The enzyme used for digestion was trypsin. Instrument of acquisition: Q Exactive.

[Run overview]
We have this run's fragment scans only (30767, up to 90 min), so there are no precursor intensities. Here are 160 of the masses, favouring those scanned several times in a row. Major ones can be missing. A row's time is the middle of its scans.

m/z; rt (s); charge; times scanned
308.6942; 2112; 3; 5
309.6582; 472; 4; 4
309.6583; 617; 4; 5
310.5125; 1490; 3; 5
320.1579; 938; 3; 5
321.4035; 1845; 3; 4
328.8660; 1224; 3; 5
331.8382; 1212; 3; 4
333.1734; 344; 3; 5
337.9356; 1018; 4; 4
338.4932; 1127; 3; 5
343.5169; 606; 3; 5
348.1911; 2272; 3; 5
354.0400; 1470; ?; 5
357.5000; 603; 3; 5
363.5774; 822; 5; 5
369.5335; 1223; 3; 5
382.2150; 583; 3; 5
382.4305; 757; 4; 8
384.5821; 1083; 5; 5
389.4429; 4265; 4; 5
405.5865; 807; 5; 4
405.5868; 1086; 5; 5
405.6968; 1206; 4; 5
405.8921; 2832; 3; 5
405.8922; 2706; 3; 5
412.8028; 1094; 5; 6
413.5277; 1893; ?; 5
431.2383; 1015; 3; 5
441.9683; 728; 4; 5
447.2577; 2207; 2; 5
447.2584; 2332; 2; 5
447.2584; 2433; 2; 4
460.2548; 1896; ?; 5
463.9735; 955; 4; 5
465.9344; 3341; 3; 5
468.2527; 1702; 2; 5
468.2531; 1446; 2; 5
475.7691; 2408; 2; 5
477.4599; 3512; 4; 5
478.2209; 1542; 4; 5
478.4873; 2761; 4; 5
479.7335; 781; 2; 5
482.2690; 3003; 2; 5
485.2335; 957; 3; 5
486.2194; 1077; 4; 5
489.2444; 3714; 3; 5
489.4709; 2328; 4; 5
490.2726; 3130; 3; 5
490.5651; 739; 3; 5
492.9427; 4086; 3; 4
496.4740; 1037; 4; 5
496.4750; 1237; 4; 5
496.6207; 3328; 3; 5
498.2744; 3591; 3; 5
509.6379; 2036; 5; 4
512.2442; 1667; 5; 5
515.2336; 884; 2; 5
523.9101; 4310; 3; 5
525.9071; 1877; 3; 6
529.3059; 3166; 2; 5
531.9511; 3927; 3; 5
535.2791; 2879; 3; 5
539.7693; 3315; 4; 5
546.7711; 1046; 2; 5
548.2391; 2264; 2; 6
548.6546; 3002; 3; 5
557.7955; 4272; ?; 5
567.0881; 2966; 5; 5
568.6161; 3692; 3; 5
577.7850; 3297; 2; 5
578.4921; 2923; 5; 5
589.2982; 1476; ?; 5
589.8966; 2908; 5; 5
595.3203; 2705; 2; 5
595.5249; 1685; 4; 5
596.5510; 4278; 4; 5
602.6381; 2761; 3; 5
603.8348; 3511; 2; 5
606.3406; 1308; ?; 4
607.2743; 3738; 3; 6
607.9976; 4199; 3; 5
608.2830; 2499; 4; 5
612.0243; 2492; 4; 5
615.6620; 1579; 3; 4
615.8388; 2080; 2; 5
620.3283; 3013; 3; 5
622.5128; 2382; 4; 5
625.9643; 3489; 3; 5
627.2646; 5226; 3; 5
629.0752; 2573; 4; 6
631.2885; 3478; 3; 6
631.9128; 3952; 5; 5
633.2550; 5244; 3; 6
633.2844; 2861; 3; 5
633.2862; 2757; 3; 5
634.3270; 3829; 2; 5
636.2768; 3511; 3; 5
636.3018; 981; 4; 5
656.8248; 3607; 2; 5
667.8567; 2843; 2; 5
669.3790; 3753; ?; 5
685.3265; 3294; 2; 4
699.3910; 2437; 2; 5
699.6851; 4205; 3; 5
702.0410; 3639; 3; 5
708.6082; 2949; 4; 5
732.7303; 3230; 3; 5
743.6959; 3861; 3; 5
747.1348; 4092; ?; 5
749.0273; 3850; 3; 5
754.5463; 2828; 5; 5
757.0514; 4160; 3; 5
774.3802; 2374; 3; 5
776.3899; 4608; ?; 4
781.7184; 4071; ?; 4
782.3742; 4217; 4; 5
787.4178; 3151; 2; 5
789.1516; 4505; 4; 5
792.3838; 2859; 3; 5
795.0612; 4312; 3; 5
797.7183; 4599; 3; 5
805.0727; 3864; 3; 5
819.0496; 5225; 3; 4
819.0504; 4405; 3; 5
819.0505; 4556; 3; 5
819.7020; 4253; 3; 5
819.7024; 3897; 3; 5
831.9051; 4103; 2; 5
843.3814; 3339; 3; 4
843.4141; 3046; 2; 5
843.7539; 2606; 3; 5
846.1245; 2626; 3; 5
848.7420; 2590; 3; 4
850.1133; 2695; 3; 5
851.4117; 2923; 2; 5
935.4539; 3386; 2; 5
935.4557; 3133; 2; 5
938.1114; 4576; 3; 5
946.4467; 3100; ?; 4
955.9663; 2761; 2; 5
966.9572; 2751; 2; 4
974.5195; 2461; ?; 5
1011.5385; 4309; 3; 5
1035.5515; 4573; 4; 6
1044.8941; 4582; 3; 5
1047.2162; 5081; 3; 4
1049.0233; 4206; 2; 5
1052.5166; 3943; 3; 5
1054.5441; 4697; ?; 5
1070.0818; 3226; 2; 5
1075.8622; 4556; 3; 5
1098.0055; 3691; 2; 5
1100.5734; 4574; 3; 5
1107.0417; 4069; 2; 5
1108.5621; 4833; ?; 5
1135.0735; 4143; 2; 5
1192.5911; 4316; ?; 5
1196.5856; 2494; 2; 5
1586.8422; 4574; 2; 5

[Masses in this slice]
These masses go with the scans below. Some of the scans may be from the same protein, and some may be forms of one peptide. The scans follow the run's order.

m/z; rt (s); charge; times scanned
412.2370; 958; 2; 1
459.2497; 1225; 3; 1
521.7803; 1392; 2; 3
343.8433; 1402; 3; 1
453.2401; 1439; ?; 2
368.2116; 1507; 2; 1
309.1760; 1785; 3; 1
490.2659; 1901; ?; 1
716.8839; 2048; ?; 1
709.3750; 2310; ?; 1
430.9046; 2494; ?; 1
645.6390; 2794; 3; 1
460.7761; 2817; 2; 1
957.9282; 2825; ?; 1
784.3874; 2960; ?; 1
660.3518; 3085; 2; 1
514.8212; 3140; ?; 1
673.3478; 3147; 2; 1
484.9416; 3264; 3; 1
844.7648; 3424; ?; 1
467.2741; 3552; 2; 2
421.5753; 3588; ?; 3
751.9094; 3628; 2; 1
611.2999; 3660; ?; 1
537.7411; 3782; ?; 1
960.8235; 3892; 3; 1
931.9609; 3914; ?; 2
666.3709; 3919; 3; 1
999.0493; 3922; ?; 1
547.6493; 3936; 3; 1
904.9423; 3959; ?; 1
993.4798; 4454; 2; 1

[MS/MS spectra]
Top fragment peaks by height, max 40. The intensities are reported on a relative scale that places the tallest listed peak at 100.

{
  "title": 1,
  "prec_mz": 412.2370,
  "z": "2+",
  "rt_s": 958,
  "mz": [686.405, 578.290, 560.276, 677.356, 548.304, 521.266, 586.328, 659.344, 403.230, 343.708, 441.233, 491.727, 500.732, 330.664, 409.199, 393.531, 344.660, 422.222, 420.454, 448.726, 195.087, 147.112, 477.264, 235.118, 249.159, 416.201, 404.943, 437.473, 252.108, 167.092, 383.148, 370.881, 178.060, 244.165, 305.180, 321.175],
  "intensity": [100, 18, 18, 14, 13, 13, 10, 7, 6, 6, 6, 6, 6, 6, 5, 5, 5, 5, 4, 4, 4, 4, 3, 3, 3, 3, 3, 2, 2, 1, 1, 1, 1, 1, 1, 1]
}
Fragment annotation:
y1 +K: 147.11
y6: 686.41
y6^2+: 343.71
b2 +HP: 235.12
b5 +ETL: 578.29
b6 +V: 677.36
b5-H2O: 560.28
b6-H2O: 659.34
precursor-H2O^2+: 403.23
int PETL: 441.23
ID: HPETLVK
Estimated probability: 80%

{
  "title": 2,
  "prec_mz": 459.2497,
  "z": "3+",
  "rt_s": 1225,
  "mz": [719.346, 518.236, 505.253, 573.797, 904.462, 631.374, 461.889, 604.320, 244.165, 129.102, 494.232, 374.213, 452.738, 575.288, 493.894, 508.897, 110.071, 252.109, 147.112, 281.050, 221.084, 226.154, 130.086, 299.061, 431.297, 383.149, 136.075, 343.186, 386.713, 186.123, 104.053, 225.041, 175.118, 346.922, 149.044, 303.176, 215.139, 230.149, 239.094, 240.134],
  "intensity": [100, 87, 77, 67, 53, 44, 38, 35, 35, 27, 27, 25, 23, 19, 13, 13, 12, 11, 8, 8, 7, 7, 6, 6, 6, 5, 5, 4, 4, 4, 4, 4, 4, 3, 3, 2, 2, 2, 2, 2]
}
Fragment annotation:
y1 +R: 175.12
y2 +Q: 303.18
y3 +A: 374.21
y4 +M: 505.25
y5 +V: 604.32
y6 +D: 719.35
y7 +K(+57.02): 904.46
y7^2+: 452.74
y9^2+ +LE: 573.80
b2 +TK: 230.15
b6^2+: 386.71
immonium M: 104.05
ID: TKLEK(+57.02)DVMAQR
Estimated probability: 75%

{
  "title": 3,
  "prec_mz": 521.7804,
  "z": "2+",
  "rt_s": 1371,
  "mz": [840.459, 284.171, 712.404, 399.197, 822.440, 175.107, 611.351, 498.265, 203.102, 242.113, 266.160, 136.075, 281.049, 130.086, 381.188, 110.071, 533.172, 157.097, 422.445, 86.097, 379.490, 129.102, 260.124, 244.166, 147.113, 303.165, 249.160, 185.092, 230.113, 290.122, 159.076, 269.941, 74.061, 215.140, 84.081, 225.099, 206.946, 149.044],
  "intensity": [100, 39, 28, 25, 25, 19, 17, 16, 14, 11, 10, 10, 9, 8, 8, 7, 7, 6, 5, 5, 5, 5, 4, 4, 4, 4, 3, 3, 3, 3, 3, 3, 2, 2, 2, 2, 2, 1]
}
Fragment annotation:
y1 +K: 147.11
y2 +H: 284.17
y7: 840.46
b2 +TT: 203.10
y1-H2O: 129.10
y1-NH3: 130.09
y2-H2O: 266.16
y7-H2O: 822.44
b2-H2O: 185.09
a1: 74.06
a2: 175.11
int TL: 215.14
immonium K-NH3: 84.08
immonium L/I: 86.10
immonium H: 110.07
ID: TTLNSIEHK
Estimated probability: 40%

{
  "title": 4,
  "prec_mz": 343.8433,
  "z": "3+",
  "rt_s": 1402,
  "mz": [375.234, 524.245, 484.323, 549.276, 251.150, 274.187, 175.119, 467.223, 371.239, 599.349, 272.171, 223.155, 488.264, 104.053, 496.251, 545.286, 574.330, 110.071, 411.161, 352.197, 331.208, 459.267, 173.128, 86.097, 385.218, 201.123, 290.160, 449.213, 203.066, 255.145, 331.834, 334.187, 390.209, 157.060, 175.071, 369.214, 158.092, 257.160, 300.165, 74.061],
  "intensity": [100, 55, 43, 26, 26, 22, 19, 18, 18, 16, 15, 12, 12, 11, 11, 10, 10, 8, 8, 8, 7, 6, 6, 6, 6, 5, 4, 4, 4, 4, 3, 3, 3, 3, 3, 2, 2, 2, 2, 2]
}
Fragment annotation:
y1 +R: 175.12
y2 +V: 274.19
y3 +T: 375.23
b2 +HL: 251.15
b3 +T: 352.20
b4 +D: 467.22
b5 +G: 524.25
y1-NH3: 158.09
y2-NH3: 257.16
y4-H2O: 488.26
y5-H2O: 545.29
b3-H2O: 334.19
b4-H2O: 449.21
a2: 223.16
a5: 496.25
int TV-CO: 173.13
int TV: 201.12
immonium T: 74.06
immonium L/I: 86.10
immonium M: 104.05
immonium H: 110.07
ID: HLTDGMTVR
Estimated probability: 99%

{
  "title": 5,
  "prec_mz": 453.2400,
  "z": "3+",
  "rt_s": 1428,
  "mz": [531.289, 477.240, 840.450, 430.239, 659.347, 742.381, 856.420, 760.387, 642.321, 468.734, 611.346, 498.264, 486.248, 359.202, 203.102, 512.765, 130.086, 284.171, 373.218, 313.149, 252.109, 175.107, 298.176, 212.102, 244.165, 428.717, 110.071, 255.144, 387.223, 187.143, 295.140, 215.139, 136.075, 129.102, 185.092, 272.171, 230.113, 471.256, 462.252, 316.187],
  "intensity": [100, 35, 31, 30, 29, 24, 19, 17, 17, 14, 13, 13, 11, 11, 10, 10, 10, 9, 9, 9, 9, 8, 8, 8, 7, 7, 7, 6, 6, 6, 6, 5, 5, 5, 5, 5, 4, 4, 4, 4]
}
Fragment annotation:
y2 +PR: 272.17
y3 +S: 359.20
y4 +A: 430.24
y5 +T: 531.29
y6 +Q: 659.35
y7 +T: 760.39
y9^2+ +PN: 486.25
b2 +TT: 203.10
b3 +L: 316.19
b4 +A: 387.22
y2-NH3: 255.14
y6-NH3: 642.32
y7-H2O: 742.38
y8-H2O: 856.42
y8-H2O^2+: 428.72
y9-H2O^2+: 477.24
y10-H2O^2+: 512.77
b2-H2O: 185.09
b3-H2O: 298.18
a2: 175.11
int TL-CO: 187.14
int PN: 212.10
int TL: 215.14
int TQ: 230.11
int PNT-H2O: 295.14
int PNT: 313.15
ID: TTLAPNTQTASPR
Estimated probability: 99%

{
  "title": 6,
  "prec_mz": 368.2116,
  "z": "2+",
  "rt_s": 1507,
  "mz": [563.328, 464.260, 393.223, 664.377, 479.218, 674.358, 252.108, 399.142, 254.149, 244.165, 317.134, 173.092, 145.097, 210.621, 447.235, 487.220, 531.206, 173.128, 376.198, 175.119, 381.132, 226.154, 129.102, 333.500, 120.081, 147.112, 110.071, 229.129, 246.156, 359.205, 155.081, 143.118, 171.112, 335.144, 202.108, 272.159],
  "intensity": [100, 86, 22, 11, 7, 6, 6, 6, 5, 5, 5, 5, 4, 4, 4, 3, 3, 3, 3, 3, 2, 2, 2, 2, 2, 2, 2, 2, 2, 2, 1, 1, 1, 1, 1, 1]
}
Fragment annotation:
y1 +R: 175.12
y2 +A: 246.16
y3 +F: 393.22
y4 +A: 464.26
y5 +V: 563.33
y6 +T: 664.38
b2 +AT: 173.09
b3 +V: 272.16
y2-NH3: 229.13
y3-NH3: 376.20
y4-NH3: 447.24
b2-H2O: 155.08
b3-H2O: 254.15
a2: 145.10
a3: 244.17
precursor-H2O^2+: 359.21
int VA-CO: 143.12
int VA: 171.11
immonium F: 120.08
ID: ATVAFAR
Estimated probability: 99%

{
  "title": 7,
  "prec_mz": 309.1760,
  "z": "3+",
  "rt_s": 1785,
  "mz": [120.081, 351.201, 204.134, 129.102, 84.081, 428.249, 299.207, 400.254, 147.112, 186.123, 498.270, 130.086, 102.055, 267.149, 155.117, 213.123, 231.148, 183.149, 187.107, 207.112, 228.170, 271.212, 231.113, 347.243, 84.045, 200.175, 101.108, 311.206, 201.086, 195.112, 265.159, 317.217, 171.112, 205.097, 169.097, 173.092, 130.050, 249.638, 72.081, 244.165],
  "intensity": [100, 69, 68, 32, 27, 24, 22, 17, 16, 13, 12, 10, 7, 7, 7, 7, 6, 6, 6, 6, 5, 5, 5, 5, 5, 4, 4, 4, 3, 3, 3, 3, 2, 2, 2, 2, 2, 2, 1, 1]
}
Fragment annotation:
y1 +K: 147.11
y2 +G: 204.13
y3 +F: 351.20
y4 +F: 498.27
y4^2+: 249.64
b2 +KV: 228.17
b3 +A: 299.21
b4 +E: 428.25
y1-H2O: 129.10
y1-NH3: 130.09
y2-H2O: 186.12
y2-NH3: 187.11
a1: 101.11
a2: 200.18
a3: 271.21
a4: 400.25
int VA: 171.11
int AE-CO: 173.09
int AE: 201.09
int FG: 205.10
immonium V: 72.08
immonium E-H2O: 84.05
immonium K-NH3: 84.08
immonium E: 102.06
immonium F: 120.08
ID: KVAEFFGK
Estimated probability: 99%

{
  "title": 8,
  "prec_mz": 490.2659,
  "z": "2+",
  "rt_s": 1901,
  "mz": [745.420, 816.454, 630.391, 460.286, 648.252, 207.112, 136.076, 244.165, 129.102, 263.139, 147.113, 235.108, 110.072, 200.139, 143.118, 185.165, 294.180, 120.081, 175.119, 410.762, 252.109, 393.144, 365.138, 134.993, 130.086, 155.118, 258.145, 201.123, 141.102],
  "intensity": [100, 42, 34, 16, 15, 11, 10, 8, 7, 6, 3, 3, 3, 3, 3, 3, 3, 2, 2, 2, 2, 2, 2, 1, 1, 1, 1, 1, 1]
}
Fragment annotation:
y1 +R: 175.12
y4 +SVV: 460.29
y6 +GI: 630.39
y7 +D: 745.42
y8 +A: 816.45
b2 +YA: 235.11
a2: 207.11
int IS: 201.12
int GIS: 258.15
immonium Y: 136.08
ID: YADGISVVR
Estimated probability: 98%

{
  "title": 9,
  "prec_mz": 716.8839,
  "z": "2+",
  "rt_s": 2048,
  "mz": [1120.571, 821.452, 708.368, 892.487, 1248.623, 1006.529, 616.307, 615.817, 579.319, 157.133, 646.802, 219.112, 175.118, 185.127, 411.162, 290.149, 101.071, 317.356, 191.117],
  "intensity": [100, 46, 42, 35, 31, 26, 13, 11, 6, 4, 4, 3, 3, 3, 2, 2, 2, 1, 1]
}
Fragment annotation:
y1 +R: 175.12
y4 +EFK: 579.32
y5 +E: 708.37
y6 +I: 821.45
y7 +A: 892.49
y8 +N: 1006.53
y9 +N: 1120.57
y10 +Q: 1248.62
b2 +AL: 185.13
y10-H2O^2+: 615.82
y10-NH3^2+: 616.31
a2: 157.13
immonium Q: 101.07
ID: ALQNNAIEEFKR
Estimated probability: 99%

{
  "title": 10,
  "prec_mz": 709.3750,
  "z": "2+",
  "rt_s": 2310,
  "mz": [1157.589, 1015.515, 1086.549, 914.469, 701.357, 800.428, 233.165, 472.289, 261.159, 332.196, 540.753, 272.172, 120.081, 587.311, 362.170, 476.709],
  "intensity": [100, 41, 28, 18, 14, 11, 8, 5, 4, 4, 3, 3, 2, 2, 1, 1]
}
Fragment annotation:
y2 +PR: 272.17
y4 +TV: 472.29
y5 +D: 587.31
y6 +N: 701.36
y7 +V: 800.43
y8 +N: 914.47
y9 +T: 1015.52
y10 +A: 1086.55
y11 +A: 1157.59
b2 +FI: 261.16
b3 +A: 332.20
a2: 233.17
immonium F: 120.08
ID: FIAATNVNDTVPR
Estimated probability: 99%

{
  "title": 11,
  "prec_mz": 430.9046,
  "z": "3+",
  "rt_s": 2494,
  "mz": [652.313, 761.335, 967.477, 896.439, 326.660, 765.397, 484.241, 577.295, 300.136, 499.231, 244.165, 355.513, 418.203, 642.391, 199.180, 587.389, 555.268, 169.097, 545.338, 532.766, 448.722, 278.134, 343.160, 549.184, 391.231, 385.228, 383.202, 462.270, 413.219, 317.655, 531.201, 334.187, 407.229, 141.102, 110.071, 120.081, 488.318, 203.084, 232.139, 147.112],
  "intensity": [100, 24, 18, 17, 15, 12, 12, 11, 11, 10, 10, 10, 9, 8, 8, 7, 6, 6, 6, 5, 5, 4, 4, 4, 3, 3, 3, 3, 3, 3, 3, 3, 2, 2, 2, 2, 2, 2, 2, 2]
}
Fragment annotation:
y2 +GR: 232.14
y4 +GE: 418.20
y5^2+ +H: 278.13
y6 +P: 652.31
y6^2+: 326.66
y7 +L: 765.40
y7^2+: 383.20
y8 +M: 896.44
y8^2+: 448.72
y9 +A: 967.48
y9^2+: 484.24
y10^2+ +P: 532.77
y10^3+: 355.51
y6-H2O^2+: 317.66
a2: 199.18
int PA-CO: 141.10
int PA: 169.10
int AM: 203.08
int PAM: 300.14
int LPAM: 413.22
immonium H: 110.07
ID: LLPAMLPHGEGR
Estimated probability: 99%

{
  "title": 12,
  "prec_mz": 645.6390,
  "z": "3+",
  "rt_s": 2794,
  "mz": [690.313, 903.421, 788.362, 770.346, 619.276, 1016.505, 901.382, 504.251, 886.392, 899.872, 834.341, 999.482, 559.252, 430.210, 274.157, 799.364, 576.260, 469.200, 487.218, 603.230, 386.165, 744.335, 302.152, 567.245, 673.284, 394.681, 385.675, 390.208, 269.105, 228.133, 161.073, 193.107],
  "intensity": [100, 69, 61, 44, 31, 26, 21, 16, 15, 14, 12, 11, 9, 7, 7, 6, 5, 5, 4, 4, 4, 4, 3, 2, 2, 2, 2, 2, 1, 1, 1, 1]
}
Fragment annotation:
y4: 390.21
y5 +N: 504.25
y6 +D: 619.28
y7 +A: 690.31
y9 +NV: 903.42
y10 +L: 1016.51
b2 +(+57.02)-MI: 302.15
b3 +Q: 430.21
b4 +E: 559.25
b6 +QT: 788.36
y7-NH3: 673.28
y9-NH3: 886.39
y10-NH3: 999.48
b6-H2O: 770.35
b7-H2O: 901.38
a1: 161.07
a2: 274.16
int LN: 228.13
int QEQ: 386.17
ID: (+57.02)-MIQEQTMLNVADNSGAR
Estimated probability: 70%

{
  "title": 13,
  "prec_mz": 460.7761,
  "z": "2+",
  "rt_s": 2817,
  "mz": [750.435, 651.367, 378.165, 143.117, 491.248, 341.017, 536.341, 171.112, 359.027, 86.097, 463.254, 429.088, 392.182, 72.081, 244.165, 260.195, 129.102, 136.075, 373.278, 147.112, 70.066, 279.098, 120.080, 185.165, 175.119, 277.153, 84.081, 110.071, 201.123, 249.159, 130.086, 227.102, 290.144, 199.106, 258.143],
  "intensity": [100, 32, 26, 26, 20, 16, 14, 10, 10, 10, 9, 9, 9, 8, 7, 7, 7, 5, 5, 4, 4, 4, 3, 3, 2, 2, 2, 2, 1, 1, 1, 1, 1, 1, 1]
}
Fragment annotation:
y1 +K: 147.11
y2 +I: 260.20
y3 +L: 373.28
y4 +Y: 536.34
y5 +D: 651.37
y6 +V: 750.44
b2 +AV: 171.11
y1-H2O: 129.10
y1-NH3: 130.09
a2: 143.12
int YL-CO: 249.16
int YL: 277.15
int DY: 279.10
int VDY: 378.17
int DYL: 392.18
int VDYL: 491.25
immonium V: 72.08
immonium K-NH3: 84.08
immonium L/I: 86.10
immonium Y: 136.08
ID: AVVDYLIK
Estimated probability: 99%

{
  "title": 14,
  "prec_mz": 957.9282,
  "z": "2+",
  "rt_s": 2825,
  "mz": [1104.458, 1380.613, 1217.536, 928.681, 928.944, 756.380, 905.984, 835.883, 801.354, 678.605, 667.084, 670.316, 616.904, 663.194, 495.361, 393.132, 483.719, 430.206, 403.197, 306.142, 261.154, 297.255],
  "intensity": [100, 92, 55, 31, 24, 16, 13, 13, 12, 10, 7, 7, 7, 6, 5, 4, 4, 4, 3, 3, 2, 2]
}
Fragment annotation:
y7: 801.35
y10 +TSD: 1104.46
y11 +L: 1217.54
y12 +Y: 1380.61
ID: GINSYYLTSDGSTMSYR
Estimated probability: 90%

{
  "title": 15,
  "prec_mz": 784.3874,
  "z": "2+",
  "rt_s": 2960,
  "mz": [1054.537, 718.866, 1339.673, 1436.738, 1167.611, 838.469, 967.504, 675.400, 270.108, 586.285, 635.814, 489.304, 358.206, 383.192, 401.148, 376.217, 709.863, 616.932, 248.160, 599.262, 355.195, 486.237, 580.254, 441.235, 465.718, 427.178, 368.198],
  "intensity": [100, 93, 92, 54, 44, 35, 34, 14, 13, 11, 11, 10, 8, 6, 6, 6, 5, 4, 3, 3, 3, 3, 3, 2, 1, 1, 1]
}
Fragment annotation:
y2 +TK: 248.16
y3 +Q: 376.22
y4 +I: 489.30
y6 +SV: 675.40
y7 +Y: 838.47
y8 +E: 967.50
y9 +S: 1054.54
y10 +L: 1167.61
y12 +GD: 1339.67
y13 +P: 1436.74
y13^2+: 718.87
b4: 401.15
y3-H2O: 358.21
y13-H2O^2+: 709.86
int PGD: 270.11
int PGDL: 383.19
int PGDLSE: 599.26
ID: MPGDLSEYSVIQTK
Estimated probability: 99%

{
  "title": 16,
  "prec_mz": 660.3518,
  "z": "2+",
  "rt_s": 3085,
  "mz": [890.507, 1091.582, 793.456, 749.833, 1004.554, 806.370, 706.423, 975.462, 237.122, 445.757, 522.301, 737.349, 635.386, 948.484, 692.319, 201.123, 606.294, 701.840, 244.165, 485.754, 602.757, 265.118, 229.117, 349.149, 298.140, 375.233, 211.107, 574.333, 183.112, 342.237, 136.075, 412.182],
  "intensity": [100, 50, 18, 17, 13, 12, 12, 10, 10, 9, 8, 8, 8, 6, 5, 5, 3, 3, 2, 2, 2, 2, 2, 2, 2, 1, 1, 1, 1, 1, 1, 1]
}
Fragment annotation:
y3 +LSR: 375.23
y4 +F: 522.30
y5 +I: 635.39
y6 +A: 706.42
y7 +S: 793.46
y8 +P: 890.51
y8^2+: 445.76
y9 +N: 1004.55
y10 +S: 1091.58
b2 +EV: 229.12
b2-H2O: 211.11
b3-H2O: 298.14
b4-H2O: 412.18
a2: 201.12
ID: EVSNPSAIFLSR
Estimated probability: 99%

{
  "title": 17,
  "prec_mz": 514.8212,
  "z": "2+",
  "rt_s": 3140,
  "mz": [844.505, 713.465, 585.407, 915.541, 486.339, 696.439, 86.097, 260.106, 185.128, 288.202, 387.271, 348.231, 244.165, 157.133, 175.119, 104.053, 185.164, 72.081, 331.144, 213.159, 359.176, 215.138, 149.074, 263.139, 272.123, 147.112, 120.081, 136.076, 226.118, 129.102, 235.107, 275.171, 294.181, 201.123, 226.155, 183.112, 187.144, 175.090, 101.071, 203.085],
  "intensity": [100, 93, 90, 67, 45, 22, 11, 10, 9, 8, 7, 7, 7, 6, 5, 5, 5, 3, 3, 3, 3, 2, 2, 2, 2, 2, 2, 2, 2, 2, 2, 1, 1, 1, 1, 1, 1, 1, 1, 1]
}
Fragment annotation:
y1 +R: 175.12
y2 +L: 288.20
y3 +V: 387.27
y4 +V: 486.34
y5 +V: 585.41
y6 +Q: 713.47
y7 +M: 844.51
y8 +A: 915.54
b2 +LA: 185.13
y6-NH3: 696.44
a2: 157.13
int AM-CO: 175.09
int VL-CO: 185.16
int AM: 203.09
int VL: 213.16
int MQ: 260.11
int AMQ: 331.14
int MQV: 359.18
immonium V: 72.08
immonium L/I: 86.10
immonium Q: 101.07
immonium M: 104.05
ID: LAMQVVVLR
Estimated probability: 90%

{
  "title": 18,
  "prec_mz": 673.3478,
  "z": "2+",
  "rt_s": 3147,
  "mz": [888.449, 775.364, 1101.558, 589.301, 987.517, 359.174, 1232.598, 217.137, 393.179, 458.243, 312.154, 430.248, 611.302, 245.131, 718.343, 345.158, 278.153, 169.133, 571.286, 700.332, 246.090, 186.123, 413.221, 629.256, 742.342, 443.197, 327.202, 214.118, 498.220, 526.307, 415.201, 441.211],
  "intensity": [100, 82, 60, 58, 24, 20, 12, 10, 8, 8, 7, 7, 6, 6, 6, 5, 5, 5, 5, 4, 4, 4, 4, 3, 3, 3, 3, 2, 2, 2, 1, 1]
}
Fragment annotation:
y2 +MK: 278.15
y3 +D: 393.18
y5 +PV: 589.30
y6 +E: 718.34
y7 +G: 775.36
y8 +L: 888.45
y9 +V: 987.52
y10 +N: 1101.56
y11 +M: 1232.60
b2 +IM: 245.13
b3 +N: 359.17
b4 +V: 458.24
y5-H2O: 571.29
y6-H2O: 700.33
b4-NH3: 441.21
a2: 217.14
a4: 430.25
int NV-CO: 186.12
int NV: 214.12
int MN: 246.09
int PVD: 312.15
int NVL: 327.20
int MNV: 345.16
int PVDM: 443.20
ID: IMNVLGEPVDMK
Estimated probability: 99%

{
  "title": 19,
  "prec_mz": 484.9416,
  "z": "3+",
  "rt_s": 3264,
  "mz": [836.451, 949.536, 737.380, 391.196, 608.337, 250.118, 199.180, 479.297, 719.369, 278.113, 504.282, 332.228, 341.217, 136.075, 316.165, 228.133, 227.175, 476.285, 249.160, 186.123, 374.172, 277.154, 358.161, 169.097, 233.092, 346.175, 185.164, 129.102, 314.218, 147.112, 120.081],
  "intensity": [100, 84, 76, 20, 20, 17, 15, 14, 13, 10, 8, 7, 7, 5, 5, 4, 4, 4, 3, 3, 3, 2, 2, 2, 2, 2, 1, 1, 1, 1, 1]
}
Fragment annotation:
y1 +K: 147.11
y2 +K(+57.02): 332.23
y3 +F: 479.30
y4 +E: 608.34
y5 +E: 737.38
y6 +V: 836.45
y7 +L: 949.54
b2 +LI: 227.18
b3 +N: 341.22
b4 +Y: 504.28
y1-H2O: 129.10
y2-H2O: 314.22
y5-H2O: 719.37
a2: 199.18
a4: 476.29
int IN: 228.13
int YL-CO: 249.16
int NY-CO: 250.12
int YL: 277.15
int NY: 278.11
int VEE: 358.16
int INY: 391.20
immonium F: 120.08
immonium Y: 136.08
ID: LINYLVEEFK(+57.02)K
Estimated probability: 90%

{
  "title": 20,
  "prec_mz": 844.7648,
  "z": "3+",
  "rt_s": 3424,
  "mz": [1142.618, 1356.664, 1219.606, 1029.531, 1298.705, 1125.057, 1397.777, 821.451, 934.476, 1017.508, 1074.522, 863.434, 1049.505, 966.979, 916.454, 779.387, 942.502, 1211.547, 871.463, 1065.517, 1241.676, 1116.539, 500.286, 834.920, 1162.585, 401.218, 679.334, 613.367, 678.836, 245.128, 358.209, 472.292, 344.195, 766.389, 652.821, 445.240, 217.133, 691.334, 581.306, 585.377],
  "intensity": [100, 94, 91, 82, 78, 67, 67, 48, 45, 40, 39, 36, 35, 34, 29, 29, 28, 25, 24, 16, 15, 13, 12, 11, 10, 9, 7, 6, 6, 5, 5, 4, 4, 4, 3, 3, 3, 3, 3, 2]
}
Fragment annotation:
y5: 581.31
y7 +GQ: 766.39
y8 +P: 863.43
y9 +A: 934.48
y10 +D: 1049.51
y11 +L: 1162.59
y12 +G: 1219.61
y13 +H: 1356.66
y13^2+: 678.84
y17^2+: 916.45
y18^2+ +T: 966.98
y19^2+ +T: 1017.51
y20^2+ +N: 1074.52
y21^2+ +T: 1125.06
y20-H2O^2+: 1065.52
y21-NH3^2+: 1116.54
y13^2+ M+1: 679.33
ID: LGLTNTTFQTVHGLDAPGQFSTAR
Estimated probability: 99%

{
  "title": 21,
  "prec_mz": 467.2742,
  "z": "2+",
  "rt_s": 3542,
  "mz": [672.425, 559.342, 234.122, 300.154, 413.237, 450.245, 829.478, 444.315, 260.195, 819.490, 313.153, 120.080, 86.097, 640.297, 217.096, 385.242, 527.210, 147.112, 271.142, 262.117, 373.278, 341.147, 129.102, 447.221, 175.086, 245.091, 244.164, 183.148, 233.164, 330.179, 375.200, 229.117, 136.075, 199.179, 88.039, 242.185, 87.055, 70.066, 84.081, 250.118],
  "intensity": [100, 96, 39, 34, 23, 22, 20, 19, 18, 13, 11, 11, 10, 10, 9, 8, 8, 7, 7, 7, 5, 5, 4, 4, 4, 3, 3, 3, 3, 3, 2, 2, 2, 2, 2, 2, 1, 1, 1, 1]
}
Fragment annotation:
y1 +K: 147.11
y2 +I: 260.20
y3 +I: 373.28
y4 +A: 444.32
y5 +D: 559.34
y6 +I: 672.43
y7 +F: 819.49
b2 +NF: 262.12
b3 +I: 375.20
y1-H2O: 129.10
y2-H2O: 242.19
b2-NH3: 245.09
a1: 87.06
a2: 234.12
int ID: 229.12
int IDA: 300.15
int IDAI: 413.24
int FIDA: 447.22
immonium K-NH3: 84.08
immonium L/I: 86.10
immonium D: 88.04
immonium F: 120.08
ID: NFIDAIIK
Estimated probability: 99%

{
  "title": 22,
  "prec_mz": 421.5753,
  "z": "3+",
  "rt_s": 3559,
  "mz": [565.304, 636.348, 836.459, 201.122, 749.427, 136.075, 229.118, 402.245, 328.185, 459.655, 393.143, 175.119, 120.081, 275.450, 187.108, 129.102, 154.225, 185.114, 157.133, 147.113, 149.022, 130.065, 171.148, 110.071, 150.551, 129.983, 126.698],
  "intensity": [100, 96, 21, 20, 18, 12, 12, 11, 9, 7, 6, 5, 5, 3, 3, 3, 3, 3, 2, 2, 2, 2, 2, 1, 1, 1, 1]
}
Fragment annotation:
y1 +R: 175.12
y3 +QV: 402.25
y4 +Y: 565.30
y5 +A: 636.35
y6 +L: 749.43
y7 +S: 836.46
b2 +DL: 229.12
b3 +V: 328.19
a2: 201.12
int VS: 187.11
immonium Y: 136.08
ID: DLVVSLAYQVR
Estimated probability: 99%

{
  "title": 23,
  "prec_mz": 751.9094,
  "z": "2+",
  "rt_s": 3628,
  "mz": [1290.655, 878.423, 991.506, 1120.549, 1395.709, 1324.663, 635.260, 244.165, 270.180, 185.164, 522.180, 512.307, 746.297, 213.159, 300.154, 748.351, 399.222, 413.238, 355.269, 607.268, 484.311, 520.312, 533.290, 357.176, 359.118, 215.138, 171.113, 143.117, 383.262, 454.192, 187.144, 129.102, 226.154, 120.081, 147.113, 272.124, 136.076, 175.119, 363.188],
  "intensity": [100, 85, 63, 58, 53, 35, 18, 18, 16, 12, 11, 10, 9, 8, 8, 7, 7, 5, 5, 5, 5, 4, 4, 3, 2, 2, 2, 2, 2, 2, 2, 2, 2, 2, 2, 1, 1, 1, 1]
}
Fragment annotation:
y1 +K: 147.11
y2 +P: 244.17
y4 +YL: 520.31
y8: 878.42
y9 +L: 991.51
y10 +E: 1120.55
y12 +GL: 1290.66
b2 +VL: 213.16
b3 +G: 270.18
b4 +L: 383.26
b5 +E: 512.31
y1-H2O: 129.10
y2-H2O: 226.15
a2: 185.16
a4: 355.27
a5: 484.31
int LG-CO: 143.12
int LG: 171.11
int GLE: 300.15
int LGAD: 357.18
int GADD: 359.12
int LGLE: 413.24
immonium Y: 136.08
ID: VLGLELGADDYLPK
Estimated probability: 85%

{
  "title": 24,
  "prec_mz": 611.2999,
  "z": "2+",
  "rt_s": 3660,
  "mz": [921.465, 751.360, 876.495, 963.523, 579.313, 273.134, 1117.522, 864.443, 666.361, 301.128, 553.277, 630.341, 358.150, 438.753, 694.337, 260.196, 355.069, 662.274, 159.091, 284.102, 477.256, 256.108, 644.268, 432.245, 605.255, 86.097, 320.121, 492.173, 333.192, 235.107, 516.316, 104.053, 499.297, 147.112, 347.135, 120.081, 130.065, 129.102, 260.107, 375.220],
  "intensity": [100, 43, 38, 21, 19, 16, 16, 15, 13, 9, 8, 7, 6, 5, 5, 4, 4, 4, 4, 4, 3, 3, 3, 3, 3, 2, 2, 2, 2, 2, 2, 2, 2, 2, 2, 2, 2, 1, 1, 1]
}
Fragment annotation:
y1 +K: 147.11
y2 +L: 260.20
y3 +D: 375.22
y4 +G: 432.25
y5 +F: 579.31
y6 +D: 694.34
y7 +G: 751.36
y8 +I: 864.44
y9 +G: 921.47
b2 +NW: 301.13
b3 +G: 358.15
y1-H2O: 129.10
b2-NH3: 284.10
a2: 273.13
int GDF: 320.12
immonium L/I: 86.10
immonium F: 120.08
immonium W: 159.09
ID: NWGIGDFGDLK
Estimated probability: 99%

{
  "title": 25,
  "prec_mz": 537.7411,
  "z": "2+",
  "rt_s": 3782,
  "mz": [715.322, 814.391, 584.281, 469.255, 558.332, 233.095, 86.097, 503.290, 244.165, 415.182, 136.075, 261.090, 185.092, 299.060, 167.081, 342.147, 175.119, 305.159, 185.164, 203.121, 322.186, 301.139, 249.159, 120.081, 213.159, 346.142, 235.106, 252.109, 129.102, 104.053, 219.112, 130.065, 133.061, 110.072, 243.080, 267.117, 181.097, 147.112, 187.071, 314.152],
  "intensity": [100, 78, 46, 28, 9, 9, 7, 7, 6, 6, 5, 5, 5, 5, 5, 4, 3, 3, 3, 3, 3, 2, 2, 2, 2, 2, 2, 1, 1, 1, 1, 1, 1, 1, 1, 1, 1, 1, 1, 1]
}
Fragment annotation:
y1 +R: 175.12
y2 +F: 322.19
y3 +F: 469.26
y4 +D: 584.28
y5 +M: 715.32
y6 +V: 814.39
b2 +EM: 261.09
y2-NH3: 305.16
b2-H2O: 243.08
b3-H2O: 342.15
a2: 233.10
int VMD: 346.14
immonium M: 104.05
immonium F: 120.08
ID: EMVMDFFR
Estimated probability: 99%

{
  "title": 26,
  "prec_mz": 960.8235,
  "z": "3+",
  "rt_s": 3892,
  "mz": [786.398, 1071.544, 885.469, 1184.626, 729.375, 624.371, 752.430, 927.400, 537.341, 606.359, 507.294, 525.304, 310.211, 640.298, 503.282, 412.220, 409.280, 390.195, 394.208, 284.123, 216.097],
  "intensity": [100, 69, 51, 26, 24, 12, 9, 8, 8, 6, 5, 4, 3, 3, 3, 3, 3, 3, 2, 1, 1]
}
Fragment annotation:
y3 +QDK: 390.20
y4 +I: 503.28
y6 +PE: 729.38
y7 +G: 786.40
y8 +V: 885.47
y9 +W: 1071.54
y10 +L: 1184.63
b2 +SQ: 216.10
b4 +PV: 412.22
b5 +L: 525.30
b6 +V: 624.37
b7 +Q: 752.43
b4-H2O: 394.21
b5-H2O: 507.29
b6-H2O: 606.36
int GPE: 284.12
int PVL: 310.21
int PVLV: 409.28
int PVLVQ: 537.34
ID: SQPVLVQPGQTGAMNSTLWVGPEIQDK
Estimated probability: 90%

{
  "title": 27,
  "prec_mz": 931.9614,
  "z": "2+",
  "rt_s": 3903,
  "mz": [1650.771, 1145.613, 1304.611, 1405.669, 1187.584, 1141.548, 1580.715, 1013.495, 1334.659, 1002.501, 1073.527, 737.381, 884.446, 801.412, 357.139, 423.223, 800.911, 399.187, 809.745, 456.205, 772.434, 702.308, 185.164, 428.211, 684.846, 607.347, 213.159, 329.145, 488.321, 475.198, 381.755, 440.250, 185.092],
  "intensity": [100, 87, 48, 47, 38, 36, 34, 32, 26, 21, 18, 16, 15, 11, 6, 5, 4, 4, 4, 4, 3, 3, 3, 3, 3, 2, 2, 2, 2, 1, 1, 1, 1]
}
Fragment annotation:
y3 +FEK: 423.22
y6 +SNI: 737.38
y7 +F: 884.45
y8 +E: 1013.50
y9 +Q: 1141.55
y10 +Y: 1304.61
y11 +T: 1405.67
y14 +GST: 1650.77
b2 +VI: 213.16
b5-H2O: 440.25
a2: 185.16
ID: VIGSTTYQEFSNIFEK
Estimated probability: 99%

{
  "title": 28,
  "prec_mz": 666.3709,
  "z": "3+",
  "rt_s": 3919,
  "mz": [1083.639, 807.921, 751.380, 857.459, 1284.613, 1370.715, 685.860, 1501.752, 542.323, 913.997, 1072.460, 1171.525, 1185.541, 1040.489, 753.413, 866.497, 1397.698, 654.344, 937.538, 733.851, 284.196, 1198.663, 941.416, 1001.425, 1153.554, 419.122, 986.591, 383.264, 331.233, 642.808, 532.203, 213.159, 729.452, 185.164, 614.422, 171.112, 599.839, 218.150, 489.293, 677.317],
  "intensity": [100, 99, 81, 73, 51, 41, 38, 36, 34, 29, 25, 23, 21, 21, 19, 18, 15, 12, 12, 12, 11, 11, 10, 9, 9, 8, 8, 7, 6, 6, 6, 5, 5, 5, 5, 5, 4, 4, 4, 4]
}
Fragment annotation:
y2 +AK: 218.15
y3 +L: 331.23
y6 +LAV: 614.42
y7 +D: 729.45
y9 +KE: 986.59
y10 +P: 1083.64
y10^2+: 542.32
y11 +D: 1198.66
y11^2+: 599.84
y13 +GD: 1370.72
y13^2+: 685.86
y14 +M: 1501.75
y14^2+: 751.38
y15^2+ +I: 807.92
y16^2+ +V: 857.46
y17^2+ +I: 914.00
b2 +AV: 171.11
b3 +I: 284.20
b4 +V: 383.26
int VI-CO: 185.16
int VI: 213.16
int MGDD: 419.12
int PKEDLA: 654.34
ID: AVIVIMGDDPKEDLAVLAK
Estimated probability: 99%

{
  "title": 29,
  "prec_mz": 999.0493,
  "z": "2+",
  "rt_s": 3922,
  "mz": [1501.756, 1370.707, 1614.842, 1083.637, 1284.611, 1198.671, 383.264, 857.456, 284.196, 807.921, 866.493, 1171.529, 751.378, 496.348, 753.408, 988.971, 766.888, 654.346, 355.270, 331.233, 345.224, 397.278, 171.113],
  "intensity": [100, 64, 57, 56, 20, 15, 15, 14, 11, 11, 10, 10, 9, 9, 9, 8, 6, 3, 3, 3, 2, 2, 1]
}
The same neutral mass as scan 28, at another charge and at about the same time. Shared peaks include that scan's y3, y10, y11, y13, y14, y14^2+, y15^2+ and y16^2+.
Fragment annotation:
y3 +LAK: 331.23
y10: 1083.64
y11 +D: 1198.67
y13 +GD: 1370.71
y14 +M: 1501.76
y14^2+: 751.38
y15 +I: 1614.84
y15^2+: 807.92
y16^2+ +V: 857.46
b2 +AV: 171.11
b3 +I: 284.20
b4 +V: 383.26
b5 +I: 496.35
a4: 355.27
int LAVL: 397.28
int PKEDLA: 654.35
ID: AVIVIMGDDPKEDLAVLAK
Estimated probability: 90%

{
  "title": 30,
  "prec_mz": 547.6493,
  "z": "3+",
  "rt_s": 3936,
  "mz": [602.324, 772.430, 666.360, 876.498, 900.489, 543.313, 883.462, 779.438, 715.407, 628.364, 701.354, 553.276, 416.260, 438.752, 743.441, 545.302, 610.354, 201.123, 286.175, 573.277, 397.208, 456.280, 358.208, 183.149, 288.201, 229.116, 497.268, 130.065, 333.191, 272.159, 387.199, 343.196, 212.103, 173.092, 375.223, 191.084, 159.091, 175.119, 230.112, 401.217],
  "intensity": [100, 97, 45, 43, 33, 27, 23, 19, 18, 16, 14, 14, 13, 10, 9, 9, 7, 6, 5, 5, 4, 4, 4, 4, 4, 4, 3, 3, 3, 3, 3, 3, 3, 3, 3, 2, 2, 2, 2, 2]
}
Fragment annotation:
y1 +R: 175.12
y4 +GIA: 416.26
y5 +E: 545.30
y6 +G: 602.32
y7 +I: 715.41
y7^2+: 358.21
y8 +G: 772.43
y9 +Q: 900.49
b2 +TA: 173.09
b3 +L: 286.18
b7: 628.36
y9-NH3: 883.46
b7-H2O: 610.35
int TGA-H2O: 212.10
int TGA: 230.11
int ITG: 272.16
int ITGA: 343.20
ID: TALITGALQGIGEGIAR
Estimated probability: 98%

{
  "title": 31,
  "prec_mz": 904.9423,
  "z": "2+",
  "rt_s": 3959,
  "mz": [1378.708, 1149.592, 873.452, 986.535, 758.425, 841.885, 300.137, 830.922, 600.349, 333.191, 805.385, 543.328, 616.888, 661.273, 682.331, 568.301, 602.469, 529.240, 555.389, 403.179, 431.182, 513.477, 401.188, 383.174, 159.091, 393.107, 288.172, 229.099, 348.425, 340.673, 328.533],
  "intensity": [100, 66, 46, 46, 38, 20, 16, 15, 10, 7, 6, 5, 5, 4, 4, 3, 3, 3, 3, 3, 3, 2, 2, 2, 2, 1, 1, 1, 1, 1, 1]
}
Fragment annotation:
y2 +WK: 333.19
y4 +PL: 543.33
y5 +G: 600.35
y7 +GT: 758.43
y8 +D: 873.45
y9 +I: 986.54
y10 +Y: 1149.59
y12 +TQ: 1378.71
b2 +MP: 229.10
b3 +A: 300.14
b4 +M: 431.18
y15-NH3^2+: 830.92
a4: 403.18
int PAMTQ: 529.24
immonium W: 159.09
ID: MPAMTQYIDGTGPLWK
Estimated probability: 99%

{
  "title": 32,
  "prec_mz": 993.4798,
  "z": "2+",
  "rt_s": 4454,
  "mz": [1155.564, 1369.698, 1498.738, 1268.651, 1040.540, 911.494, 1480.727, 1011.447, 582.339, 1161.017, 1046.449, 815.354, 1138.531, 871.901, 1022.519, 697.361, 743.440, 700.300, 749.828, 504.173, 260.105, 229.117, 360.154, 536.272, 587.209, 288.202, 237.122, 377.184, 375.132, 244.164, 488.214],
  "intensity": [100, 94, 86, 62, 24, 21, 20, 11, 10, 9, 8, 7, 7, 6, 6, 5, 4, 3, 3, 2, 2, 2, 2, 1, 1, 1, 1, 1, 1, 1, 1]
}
Fragment annotation:
y2 +LR: 288.20
y4 +FF: 582.34
y5 +D: 697.36
y7 +TL: 911.49
y8 +E: 1040.54
y9 +D: 1155.56
y10 +I: 1268.65
y11 +T: 1369.70
y12 +E: 1498.74
b2 +ID: 229.12
b3 +M: 360.15
b4 +Q: 488.21
y8-H2O: 1022.52
y9-NH3: 1138.53
y12-H2O: 1480.73
b6-H2O: 700.30
int MQ: 260.11
int DMQ: 375.13
int DMQE: 504.17
ID: IDMQETIDETLDFFLR
Estimated probability: 99%

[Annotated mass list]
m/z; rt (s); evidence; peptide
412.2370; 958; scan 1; HPETLVK (uncertain)
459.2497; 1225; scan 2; TKLEK(+57.02)DVMAQR (uncertain)
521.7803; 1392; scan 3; TTLNSIEHK (only a guess)
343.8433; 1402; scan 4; HLTDGMTVR
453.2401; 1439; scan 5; TTLAPNTQTASPR
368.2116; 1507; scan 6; ATVAFAR
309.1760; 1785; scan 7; KVAEFFGK
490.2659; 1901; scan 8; YADGISVVR
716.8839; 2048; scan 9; ALQNNAIEEFKR
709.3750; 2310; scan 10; FIAATNVNDTVPR
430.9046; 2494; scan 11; LLPAMLPHGEGR
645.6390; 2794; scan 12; (+57.02)-MIQEQTMLNVADNSGAR (uncertain)
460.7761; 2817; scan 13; AVVDYLIK
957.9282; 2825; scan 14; GINSYYLTSDGSTMSYR
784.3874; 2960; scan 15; MPGDLSEYSVIQTK
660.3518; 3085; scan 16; EVSNPSAIFLSR
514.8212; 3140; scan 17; LAMQVVVLR
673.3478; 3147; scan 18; IMNVLGEPVDMK
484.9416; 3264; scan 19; LINYLVEEFK(+57.02)K
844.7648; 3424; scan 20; LGLTNTTFQTVHGLDAPGQFSTAR
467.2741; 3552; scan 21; NFIDAIIK
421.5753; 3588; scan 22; DLVVSLAYQVR
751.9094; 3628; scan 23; VLGLELGADDYLPK
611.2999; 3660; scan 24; NWGIGDFGDLK
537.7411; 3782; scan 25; EMVMDFFR
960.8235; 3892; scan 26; SQPVLVQPGQTGAMNSTLWVGPEIQDK
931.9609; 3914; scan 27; VIGSTTYQEFSNIFEK
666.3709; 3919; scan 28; AVIVIMGDDPKEDLAVLAK
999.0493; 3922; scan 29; AVIVIMGDDPKEDLAVLAK
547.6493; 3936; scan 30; TALITGALQGIGEGIAR
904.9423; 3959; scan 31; MPAMTQYIDGTGPLWK
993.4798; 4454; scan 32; IDMQETIDETLDFFLR